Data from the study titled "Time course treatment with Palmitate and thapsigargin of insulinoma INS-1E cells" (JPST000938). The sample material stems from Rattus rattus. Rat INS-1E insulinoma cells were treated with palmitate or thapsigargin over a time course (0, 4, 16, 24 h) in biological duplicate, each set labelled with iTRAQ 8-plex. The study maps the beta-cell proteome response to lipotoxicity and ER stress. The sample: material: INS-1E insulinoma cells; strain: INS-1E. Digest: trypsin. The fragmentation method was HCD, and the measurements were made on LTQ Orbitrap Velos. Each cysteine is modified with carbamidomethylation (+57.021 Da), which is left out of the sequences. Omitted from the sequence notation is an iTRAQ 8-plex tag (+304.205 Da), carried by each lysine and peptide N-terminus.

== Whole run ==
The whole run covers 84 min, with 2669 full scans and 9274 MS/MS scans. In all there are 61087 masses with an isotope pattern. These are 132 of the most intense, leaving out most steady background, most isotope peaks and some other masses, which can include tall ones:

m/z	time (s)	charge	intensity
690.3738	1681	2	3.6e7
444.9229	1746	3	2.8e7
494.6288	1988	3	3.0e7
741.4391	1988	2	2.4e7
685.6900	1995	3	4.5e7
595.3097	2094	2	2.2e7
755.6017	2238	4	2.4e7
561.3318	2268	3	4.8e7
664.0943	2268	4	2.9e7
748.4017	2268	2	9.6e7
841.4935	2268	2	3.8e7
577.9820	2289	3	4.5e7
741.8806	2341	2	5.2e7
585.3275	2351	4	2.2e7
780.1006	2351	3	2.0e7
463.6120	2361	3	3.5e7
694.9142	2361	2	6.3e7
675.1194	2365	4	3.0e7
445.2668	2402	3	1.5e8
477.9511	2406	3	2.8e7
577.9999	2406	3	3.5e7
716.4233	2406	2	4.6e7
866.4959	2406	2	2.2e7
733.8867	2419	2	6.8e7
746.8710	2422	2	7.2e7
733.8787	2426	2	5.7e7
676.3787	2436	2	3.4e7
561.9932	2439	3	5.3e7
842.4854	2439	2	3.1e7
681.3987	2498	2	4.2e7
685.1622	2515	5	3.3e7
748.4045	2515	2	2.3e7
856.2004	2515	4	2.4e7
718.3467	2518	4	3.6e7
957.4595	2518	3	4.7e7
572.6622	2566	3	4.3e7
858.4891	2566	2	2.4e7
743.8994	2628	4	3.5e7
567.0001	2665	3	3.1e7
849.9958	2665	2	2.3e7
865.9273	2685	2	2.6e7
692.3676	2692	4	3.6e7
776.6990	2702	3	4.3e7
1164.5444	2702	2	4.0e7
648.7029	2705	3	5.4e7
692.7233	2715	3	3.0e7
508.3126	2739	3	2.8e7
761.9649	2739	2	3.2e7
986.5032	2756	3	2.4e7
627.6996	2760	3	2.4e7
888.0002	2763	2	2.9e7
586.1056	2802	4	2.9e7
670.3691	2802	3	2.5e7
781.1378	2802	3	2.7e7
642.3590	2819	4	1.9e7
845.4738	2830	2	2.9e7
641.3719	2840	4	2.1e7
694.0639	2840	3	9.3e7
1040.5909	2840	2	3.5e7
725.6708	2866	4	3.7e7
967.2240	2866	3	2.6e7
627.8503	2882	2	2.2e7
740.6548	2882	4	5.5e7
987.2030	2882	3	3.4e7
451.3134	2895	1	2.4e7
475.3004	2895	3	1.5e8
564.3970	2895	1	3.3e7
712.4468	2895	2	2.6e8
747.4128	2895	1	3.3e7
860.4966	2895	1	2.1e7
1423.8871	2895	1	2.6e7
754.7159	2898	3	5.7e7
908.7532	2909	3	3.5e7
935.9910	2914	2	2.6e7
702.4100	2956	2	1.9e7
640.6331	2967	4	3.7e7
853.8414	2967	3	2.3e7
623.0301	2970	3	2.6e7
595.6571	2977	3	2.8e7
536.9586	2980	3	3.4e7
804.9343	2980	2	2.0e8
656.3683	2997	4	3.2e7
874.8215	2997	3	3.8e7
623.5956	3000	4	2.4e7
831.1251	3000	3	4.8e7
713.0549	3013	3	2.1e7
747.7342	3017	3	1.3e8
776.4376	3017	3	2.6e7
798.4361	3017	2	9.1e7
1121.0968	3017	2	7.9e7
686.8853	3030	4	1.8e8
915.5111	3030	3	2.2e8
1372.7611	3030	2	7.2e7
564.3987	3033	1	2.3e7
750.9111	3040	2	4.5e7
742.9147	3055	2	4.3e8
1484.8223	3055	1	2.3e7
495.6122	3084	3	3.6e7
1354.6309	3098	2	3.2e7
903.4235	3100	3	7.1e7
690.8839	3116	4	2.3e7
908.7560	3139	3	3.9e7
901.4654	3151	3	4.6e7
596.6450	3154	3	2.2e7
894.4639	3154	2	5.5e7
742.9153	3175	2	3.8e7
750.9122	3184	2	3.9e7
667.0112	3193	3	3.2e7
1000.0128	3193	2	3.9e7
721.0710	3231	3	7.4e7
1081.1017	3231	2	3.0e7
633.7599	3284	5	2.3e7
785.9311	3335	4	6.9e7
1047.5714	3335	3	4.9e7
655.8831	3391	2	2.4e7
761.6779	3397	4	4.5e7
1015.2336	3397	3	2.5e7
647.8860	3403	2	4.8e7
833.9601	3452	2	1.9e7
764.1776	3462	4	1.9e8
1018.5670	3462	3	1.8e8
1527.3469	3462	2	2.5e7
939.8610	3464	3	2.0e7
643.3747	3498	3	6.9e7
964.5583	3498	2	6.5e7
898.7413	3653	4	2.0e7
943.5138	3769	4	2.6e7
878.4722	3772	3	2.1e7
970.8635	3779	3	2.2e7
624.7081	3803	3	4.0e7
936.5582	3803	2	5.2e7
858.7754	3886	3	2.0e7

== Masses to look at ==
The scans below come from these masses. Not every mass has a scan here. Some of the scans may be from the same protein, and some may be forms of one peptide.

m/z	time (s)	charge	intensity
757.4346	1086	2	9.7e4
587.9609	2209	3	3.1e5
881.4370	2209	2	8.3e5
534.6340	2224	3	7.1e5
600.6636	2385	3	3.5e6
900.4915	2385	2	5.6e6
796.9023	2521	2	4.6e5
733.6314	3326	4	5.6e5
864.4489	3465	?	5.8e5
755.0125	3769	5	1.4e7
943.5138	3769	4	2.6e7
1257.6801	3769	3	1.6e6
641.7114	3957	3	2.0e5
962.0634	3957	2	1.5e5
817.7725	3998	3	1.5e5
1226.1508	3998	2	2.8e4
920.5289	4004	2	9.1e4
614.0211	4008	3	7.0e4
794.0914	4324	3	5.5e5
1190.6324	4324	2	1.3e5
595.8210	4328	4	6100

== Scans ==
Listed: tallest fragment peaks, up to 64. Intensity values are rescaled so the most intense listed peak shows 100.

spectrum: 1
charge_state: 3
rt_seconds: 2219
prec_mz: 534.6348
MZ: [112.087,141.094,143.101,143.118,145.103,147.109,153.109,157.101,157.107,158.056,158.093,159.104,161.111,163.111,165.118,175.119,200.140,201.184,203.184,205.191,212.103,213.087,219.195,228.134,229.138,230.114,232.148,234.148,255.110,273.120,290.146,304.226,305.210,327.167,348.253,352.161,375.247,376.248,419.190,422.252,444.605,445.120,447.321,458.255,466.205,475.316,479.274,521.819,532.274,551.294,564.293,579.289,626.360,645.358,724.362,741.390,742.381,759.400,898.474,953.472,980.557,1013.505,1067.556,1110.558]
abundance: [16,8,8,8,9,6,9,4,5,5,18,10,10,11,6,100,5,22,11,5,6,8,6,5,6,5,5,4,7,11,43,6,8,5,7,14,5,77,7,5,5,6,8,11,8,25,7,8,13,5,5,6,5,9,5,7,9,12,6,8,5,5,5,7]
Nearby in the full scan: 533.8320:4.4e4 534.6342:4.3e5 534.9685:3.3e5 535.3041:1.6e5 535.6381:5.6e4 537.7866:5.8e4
Ion assignments: y1 at 175.12, y2 at 290.15, y3 at 419.19, y4 at 532.27, y5 at 645.36, y6 at 759.40, y7++ at 458.26, y9++ at 564.29, b1 at 376.25, b2 at 475.32, b5++ at 422.25, b6++ at 479.27, y1-H2O at 157.11, y1-NH3 at 158.09, y2-NH3 at 273.12, y6-H2O at 741.39, y6-NH3 at 742.38, y7-NH3 at 898.47, y8-NH3 at 1013.51, y9-NH3 at 1110.56, a1 at 348.25, a2 at 447.32, internal NL-CO at 200.14, internal PD at 213.09, internal NL at 228.13, immonium R-NH3 at 112.09, intact tag at 305.21
Proposed peptide: AVPDRNLLEDR, 99%
Protein: G1/S-specific cyclin-D2 (Ccnd2, Q04827, Rattus norvegicus)

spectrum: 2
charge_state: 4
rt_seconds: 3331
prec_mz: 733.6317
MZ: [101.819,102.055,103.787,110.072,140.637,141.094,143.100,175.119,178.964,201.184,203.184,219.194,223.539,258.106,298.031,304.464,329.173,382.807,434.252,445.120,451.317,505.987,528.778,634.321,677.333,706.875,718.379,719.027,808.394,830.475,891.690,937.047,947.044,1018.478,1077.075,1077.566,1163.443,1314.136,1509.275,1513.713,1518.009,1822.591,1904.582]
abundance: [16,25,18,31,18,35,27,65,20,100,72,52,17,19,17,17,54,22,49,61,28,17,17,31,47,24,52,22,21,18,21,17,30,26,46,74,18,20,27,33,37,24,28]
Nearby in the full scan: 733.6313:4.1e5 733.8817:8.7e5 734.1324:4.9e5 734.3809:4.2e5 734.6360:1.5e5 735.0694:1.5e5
Ion assignments: no assignments
Proposed peptide: none found

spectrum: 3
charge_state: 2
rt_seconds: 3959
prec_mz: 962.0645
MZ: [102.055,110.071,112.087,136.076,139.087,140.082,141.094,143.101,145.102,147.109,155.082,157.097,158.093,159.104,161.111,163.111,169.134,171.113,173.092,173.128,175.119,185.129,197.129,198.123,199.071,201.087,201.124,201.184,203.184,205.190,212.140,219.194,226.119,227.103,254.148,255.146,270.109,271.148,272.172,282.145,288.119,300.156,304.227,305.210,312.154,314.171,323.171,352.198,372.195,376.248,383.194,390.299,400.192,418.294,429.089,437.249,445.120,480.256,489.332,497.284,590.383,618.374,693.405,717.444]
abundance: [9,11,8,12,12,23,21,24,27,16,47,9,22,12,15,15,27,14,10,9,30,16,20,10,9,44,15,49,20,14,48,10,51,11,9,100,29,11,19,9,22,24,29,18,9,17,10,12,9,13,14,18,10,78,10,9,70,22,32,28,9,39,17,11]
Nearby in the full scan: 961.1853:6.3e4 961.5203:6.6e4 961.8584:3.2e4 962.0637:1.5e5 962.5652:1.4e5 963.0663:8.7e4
Ion assignments: y1 at 175.12, y2 at 272.17, y5 at 497.28, y7 at 693.41, b1 at 418.29, b2 at 489.33, b3 at 618.37, b4 at 717.44, y1-NH3 at 158.09, y2-NH3 at 255.15, y5-NH3 at 480.26, a1 at 390.30, a3 at 590.38, internal PGA at 226.12, internal VPG at 254.15, internal AES-H2O at 270.11, internal AEV-H2O at 282.15, internal AES at 288.12, internal AEV at 300.16, internal PGAP at 323.17, immonium E at 102.06, immonium R-NH3 at 112.09, intact tag at 305.21
Proposed peptide: LAEVAESLIPVPGAPR, 99%
Protein: Transmembrane protein 102 (Tmem102, F1M0L2, Rattus norvegicus)

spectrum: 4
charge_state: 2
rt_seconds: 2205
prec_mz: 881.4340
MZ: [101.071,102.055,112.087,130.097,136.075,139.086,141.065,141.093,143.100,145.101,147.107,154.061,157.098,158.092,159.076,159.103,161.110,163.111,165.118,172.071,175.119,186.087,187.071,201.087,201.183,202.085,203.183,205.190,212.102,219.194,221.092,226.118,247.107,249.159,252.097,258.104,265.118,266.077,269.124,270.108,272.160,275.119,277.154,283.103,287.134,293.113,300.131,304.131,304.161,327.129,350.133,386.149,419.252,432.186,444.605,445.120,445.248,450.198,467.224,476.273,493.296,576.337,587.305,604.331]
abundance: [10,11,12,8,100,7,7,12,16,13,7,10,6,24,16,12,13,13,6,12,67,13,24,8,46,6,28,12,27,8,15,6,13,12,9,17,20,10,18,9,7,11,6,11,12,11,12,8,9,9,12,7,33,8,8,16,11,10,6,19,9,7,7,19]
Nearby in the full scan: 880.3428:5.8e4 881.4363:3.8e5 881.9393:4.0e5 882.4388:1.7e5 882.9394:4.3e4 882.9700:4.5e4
Ion assignments: y1 at 175.12, y2 at 304.16, y3 at 467.22, b1 at 419.25, b2 at 476.27, b3 at 604.33, y1-NH3 at 158.09, y2-NH3 at 287.13, y3-NH3 at 450.20, b3-NH3 at 587.31, a3 at 576.34, internal GEA at 258.10, internal SAL at 272.16, internal YGE at 350.13, immonium Q at 101.07, immonium E at 102.06, immonium R-NH3 at 112.09, immonium Y at 136.08
Proposed peptide: NGQYGEASALYER, 99%
Protein: Mitochondrial import receptor subunit TOM34 (Tomm34, Q3KRD5, Rattus norvegicus)

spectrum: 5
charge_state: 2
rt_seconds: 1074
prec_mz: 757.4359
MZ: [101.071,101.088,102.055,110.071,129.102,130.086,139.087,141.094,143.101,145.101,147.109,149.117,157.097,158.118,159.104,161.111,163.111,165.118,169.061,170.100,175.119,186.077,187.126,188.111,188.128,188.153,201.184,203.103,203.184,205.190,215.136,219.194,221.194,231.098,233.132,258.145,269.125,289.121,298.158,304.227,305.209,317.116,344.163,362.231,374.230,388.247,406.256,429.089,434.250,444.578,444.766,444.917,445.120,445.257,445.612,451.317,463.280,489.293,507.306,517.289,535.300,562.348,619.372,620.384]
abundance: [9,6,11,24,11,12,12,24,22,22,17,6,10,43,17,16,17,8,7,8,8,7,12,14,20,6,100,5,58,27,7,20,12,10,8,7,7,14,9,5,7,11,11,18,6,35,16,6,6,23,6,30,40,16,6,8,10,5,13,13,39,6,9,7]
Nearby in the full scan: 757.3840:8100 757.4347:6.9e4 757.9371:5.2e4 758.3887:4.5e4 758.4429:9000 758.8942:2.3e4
Ion assignments: y1 at 451.32, b1 at 406.26, b2 at 535.30, y2-NH3 at 562.35, b2-H2O at 517.29, a2 at 507.31, a3 at 620.38, immonium Q at 101.07, immonium E at 102.06, intact tag at 305.21
Proposed peptide: TEIEGTQK, 90%
Protein: Protein-tyrosine kinase 2-beta (Ptk2b, P70600, Rattus norvegicus)

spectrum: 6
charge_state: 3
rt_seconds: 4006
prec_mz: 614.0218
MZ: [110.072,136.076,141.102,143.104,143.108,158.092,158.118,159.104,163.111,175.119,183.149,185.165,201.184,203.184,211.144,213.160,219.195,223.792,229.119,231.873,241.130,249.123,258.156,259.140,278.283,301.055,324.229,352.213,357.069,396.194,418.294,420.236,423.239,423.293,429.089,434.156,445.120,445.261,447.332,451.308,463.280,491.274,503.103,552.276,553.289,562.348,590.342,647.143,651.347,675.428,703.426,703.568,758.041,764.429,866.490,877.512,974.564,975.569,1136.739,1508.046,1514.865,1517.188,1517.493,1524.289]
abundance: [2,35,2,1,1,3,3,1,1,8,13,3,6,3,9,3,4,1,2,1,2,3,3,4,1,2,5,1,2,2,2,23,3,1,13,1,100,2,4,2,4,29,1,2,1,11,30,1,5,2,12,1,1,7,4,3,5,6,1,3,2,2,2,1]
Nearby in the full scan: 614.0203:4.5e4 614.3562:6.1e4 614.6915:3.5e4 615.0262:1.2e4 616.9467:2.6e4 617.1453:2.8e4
Ion assignments: y1 at 175.12, y3 at 423.24, y4 at 552.28, y5 at 651.35, y6 at 764.43, y7 at 877.51, y8 at 974.56, b1 at 420.24, b2 at 491.27, b3 at 590.34, b4 at 703.43, b5 at 866.49, y1-NH3 at 158.09, y2-H2O at 258.16, y2-NH3 at 259.14, a2 at 463.28, a3 at 562.35, a4 at 675.43, internal PI-CO at 183.15, internal VI-CO at 185.17, internal PI at 211.14, internal VI at 213.16, internal VE at 229.12, internal FT at 249.12, internal PIL at 324.23, internal PILV at 423.29, immonium Y at 136.08, y4 isotope at 553.29, y8 isotope at 975.57
Proposed peptide: DAVIYPILVEFTR, 99%
Protein: Hypoxia up-regulated protein 1 (Hyou1, Q63617, Rattus norvegicus)

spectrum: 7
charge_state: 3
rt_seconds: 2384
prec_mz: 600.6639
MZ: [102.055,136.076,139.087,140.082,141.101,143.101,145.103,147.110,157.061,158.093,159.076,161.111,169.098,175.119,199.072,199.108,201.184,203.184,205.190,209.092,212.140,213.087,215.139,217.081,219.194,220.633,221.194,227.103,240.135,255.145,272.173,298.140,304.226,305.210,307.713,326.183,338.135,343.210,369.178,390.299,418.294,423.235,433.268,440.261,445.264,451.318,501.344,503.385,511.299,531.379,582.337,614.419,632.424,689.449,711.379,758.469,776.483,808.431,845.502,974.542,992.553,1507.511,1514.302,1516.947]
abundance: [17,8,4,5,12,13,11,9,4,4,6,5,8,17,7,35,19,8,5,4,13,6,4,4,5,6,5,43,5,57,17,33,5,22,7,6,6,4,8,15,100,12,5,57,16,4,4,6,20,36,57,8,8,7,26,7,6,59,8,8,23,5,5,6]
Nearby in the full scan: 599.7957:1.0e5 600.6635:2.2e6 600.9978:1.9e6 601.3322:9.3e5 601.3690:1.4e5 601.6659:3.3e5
Ion assignments: y1 at 175.12, y2 at 272.17, y3 at 343.21, y4 at 440.26, y4++ at 220.63, y5 at 511.30, y6 at 582.34, y7 at 711.38, y8 at 808.43, b1 at 418.29, b2 at 531.38, b3 at 632.42, b4 at 689.45, b5 at 776.48, b7 at 992.55, y1-NH3 at 158.09, y2-NH3 at 255.15, y3-NH3 at 326.18, y4-NH3 at 423.24, b3-H2O at 614.42, b5-H2O at 758.47, b6-H2O at 845.50, b7-H2O at 974.54, a1 at 390.30, a2 at 503.39, internal AP-CO at 141.10, internal TG at 159.08, internal AP at 169.10, internal SE-H2O at 199.07, internal EP-CO at 199.11, internal EP-H2O at 209.09, internal LT at 215.14, internal SE at 217.08, internal EP at 227.10, internal AAP at 240.14, internal PEA at 298.14, internal PEAA at 369.18, immonium E at 102.06, intact tag at 305.21
Proposed peptide: ILTGSSEPEAAPAPR, 99%
Protein: ProSAAS (Pcsk1n, Q9QXU9, Rattus norvegicus)

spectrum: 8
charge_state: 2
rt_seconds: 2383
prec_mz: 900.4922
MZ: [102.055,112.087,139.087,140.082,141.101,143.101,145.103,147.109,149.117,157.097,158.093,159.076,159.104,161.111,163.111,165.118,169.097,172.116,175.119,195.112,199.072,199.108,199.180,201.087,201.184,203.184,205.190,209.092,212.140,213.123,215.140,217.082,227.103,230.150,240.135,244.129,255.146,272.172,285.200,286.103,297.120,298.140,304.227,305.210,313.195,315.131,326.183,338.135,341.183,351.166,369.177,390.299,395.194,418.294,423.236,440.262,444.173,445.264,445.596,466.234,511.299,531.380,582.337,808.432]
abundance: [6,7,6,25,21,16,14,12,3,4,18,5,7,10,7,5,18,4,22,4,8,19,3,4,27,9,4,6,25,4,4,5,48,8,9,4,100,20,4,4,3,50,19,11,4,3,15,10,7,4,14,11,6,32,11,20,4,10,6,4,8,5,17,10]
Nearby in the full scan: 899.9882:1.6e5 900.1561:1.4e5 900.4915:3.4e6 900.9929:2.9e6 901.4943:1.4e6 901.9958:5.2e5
Same neutral mass as scan 7, in a different charge state and at about the same time. Shared peaks include that scan's b1, b2, y1, y2, y4, y5, y6 and y8.
Ion assignments: y1 at 175.12, y2 at 272.17, y4 at 440.26, y5 at 511.30, y6 at 582.34, y8 at 808.43, b1 at 418.29, b2 at 531.38, y1-NH3 at 158.09, y2-NH3 at 255.15, y3-NH3 at 326.18, y4-NH3 at 423.24, a1 at 390.30, internal AAP at 240.14, internal PEA at 298.14, internal PEAA at 369.18, internal PEAAP at 466.23, immonium E at 102.06, immonium R-NH3 at 112.09, intact tag at 305.21
Proposed peptide: ILTGSSEPEAAPAPR, 99%
Protein: ProSAAS (Pcsk1n, Q9QXU9, Rattus norvegicus)

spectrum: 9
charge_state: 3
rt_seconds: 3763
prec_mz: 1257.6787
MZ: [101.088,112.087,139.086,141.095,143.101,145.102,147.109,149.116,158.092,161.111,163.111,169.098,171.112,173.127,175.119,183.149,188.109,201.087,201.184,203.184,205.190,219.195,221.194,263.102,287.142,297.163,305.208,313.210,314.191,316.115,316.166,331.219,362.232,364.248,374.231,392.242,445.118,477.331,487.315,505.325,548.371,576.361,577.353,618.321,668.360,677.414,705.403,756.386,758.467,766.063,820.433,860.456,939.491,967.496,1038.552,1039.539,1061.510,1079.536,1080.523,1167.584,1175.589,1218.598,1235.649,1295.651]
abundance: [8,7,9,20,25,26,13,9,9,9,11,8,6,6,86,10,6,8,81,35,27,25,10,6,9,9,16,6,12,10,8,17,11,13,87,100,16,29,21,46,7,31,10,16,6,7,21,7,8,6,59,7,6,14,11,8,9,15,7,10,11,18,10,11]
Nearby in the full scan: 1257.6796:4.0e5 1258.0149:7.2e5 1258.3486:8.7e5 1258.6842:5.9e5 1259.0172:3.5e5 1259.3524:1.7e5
Ion assignments: y1 at 175.12, y2 at 331.22, y10 at 1235.65, y10++ at 618.32, b1 at 392.24, b2 at 505.33, b3 at 576.36, b4 at 705.40, b5 at 820.43, b6 at 967.50, b7 at 1038.55, b8 at 1167.58, b9 at 1295.65, y1-NH3 at 158.09, y2-H2O at 313.21, y2-NH3 at 314.19, y6-NH3 at 756.39, y10-NH3 at 1218.60, b2-H2O at 487.32, a1 at 364.25, a2 at 477.33, a3 at 548.37, a4 at 677.41, internal PA at 169.10, internal AV at 171.11, internal AE at 201.09, internal DF at 263.10, internal AED at 316.12, internal PAF at 316.17, internal PIKD at 758.47, immonium R-NH3 at 112.09, intact tag at 305.21, b7 isotope at 1039.54
Proposed peptide: SLAEDFAEQPIKDAVITVPAFFNQAERR, 90%
Protein: Hypoxia up-regulated protein 1 (Hyou1, Q63617, Rattus norvegicus)

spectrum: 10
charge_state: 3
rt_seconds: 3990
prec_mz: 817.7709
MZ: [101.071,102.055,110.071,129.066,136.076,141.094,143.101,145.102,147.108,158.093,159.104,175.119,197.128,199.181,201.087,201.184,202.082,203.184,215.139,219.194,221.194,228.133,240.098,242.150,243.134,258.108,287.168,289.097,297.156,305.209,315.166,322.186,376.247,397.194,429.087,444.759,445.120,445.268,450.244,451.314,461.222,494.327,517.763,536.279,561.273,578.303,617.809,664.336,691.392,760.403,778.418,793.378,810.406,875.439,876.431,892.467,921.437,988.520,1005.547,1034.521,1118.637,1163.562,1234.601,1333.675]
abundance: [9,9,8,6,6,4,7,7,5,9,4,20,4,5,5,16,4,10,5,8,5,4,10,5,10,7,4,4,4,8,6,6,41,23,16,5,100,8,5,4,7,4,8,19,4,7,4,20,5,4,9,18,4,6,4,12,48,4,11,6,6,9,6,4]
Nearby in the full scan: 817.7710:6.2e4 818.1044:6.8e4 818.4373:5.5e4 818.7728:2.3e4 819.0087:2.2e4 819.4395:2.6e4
Ion assignments: y1 at 175.12, y2 at 322.19, y3 at 450.24, y4 at 578.30, y5 at 691.39, y6 at 778.42, y7 at 892.47, y8 at 1005.55, y9 at 1118.64, b1 at 376.25, b2 at 536.28, b3 at 664.34, b4 at 793.38, b5 at 921.44, b6 at 1034.52, b7 at 1163.56, b8 at 1234.60, b9 at 1333.68, y1-NH3 at 158.09, y4-NH3 at 561.27, y6-H2O at 760.40, y7-NH3 at 875.44, y8-NH3 at 988.52, internal EA at 201.09, internal NS at 202.08, internal IE-CO at 215.14, internal LN at 228.13, internal QE-H2O at 240.10, internal QI at 242.15, internal IE at 243.13, internal QE at 258.11, internal CQ at 289.10, internal LNS-H2O at 297.16, internal LNS at 315.17, immonium Q at 101.07, immonium E at 102.06, intact tag at 305.21, y7-NH3 isotope at 876.43
Proposed peptide: ACQEQIEAVLLNSLQQFR, 99%
Protein: G1/S-specific cyclin-D2 (Ccnd2, Q04827, Rattus norvegicus)

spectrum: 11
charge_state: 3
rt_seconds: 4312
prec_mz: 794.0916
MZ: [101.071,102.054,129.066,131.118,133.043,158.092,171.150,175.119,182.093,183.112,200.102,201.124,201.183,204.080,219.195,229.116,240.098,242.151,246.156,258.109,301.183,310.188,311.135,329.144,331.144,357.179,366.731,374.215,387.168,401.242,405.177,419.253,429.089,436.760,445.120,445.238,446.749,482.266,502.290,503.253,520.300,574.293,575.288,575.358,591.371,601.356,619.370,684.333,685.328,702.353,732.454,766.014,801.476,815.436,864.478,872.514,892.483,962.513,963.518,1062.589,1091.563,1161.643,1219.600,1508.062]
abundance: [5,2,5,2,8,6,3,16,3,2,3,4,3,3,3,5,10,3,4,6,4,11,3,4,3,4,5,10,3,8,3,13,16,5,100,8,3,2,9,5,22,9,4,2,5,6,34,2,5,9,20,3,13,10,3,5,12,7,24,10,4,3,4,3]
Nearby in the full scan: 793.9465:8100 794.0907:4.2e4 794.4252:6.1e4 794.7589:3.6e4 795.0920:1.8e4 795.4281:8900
Ion assignments: y1 at 175.12, y2 at 246.16, y3 at 374.22, y4 at 503.25, y5 at 574.29, y6 at 702.35, y7 at 815.44, y8 at 962.51, y10 at 1219.60, b1 at 419.25, b2 at 520.30, b3 at 619.37, b4 at 732.45, b5 at 892.48, b6 at 963.52, b7 at 1062.59, b8 at 1161.64, y1-NH3 at 158.09, y6-H2O at 684.33, y6-NH3 at 685.33, b2-H2O at 502.29, b3-H2O at 601.36, a3 at 591.37, a5 at 864.48, internal TV-H2O at 183.11, internal QA at 200.10, internal TV at 201.12, internal VE at 229.12, internal EQ-H2O at 240.10, internal LQ at 242.15, internal EQ at 258.11, internal QAE-H2O at 311.14, internal QAE at 329.14, internal CAV at 331.14, internal VEQ at 357.18, internal EQF-H2O at 387.17, internal EQF at 405.18, immonium Q at 101.07, immonium E at 102.05, immonium C(cam) at 133.04, y5 isotope at 575.29
Proposed peptide: NTVLCAVVEQFLQAEQAR, 99%
Protein: E3 ubiquitin/ISG15 ligase TRIM25 (Trim25, Q6P7B3, Rattus norvegicus)

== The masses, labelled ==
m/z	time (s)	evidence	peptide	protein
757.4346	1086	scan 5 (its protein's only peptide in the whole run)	TEIEGTQK	Ptk2b (rests on one peptide)
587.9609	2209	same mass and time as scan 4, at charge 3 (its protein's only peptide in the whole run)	NGQYGEASALYER	Tomm34 (rests on one peptide)
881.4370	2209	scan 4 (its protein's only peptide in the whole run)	NGQYGEASALYER	Tomm34 (rests on one peptide)
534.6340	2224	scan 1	AVPDRNLLEDR	Ccnd2
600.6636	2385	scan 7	ILTGSSEPEAAPAPR	Pcsk1n
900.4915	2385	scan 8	ILTGSSEPEAAPAPR	Pcsk1n
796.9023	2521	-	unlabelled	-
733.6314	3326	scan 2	unlabelled	-
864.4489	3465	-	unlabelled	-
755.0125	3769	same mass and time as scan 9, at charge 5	SLAEDFAEQPIKDAVITVPAFFNQAERR	Hyou1
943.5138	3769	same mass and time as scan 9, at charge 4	SLAEDFAEQPIKDAVITVPAFFNQAERR	Hyou1
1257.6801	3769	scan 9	SLAEDFAEQPIKDAVITVPAFFNQAERR	Hyou1
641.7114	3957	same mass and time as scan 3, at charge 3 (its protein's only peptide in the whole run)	LAEVAESLIPVPGAPR	Tmem102 (rests on one peptide)
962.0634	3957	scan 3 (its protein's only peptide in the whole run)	LAEVAESLIPVPGAPR	Tmem102 (rests on one peptide)
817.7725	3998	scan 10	ACQEQIEAVLLNSLQQFR	Ccnd2
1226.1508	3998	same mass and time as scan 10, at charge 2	ACQEQIEAVLLNSLQQFR	Ccnd2
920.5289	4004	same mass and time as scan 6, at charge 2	DAVIYPILVEFTR	Hyou1
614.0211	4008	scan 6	DAVIYPILVEFTR	Hyou1
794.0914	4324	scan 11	NTVLCAVVEQFLQAEQAR	Trim25
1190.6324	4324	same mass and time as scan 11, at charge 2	NTVLCAVVEQFLQAEQAR	Trim25
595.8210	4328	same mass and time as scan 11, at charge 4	NTVLCAVVEQFLQAEQAR	Trim25

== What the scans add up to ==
- Scans 1 and 10: 2 peptides of G1/S-specific cyclin-D2 (Ccnd2, Q04827, Rattus norvegicus). These scans cover residues 14-24 and 244-261 of its 288 residues.
- Scans 6 and 9: 2 peptides of Hypoxia up-regulated protein 1 (Hyou1, Q63617, Rattus norvegicus). These scans cover residues 159-186 and 439-451 of its 999 residues.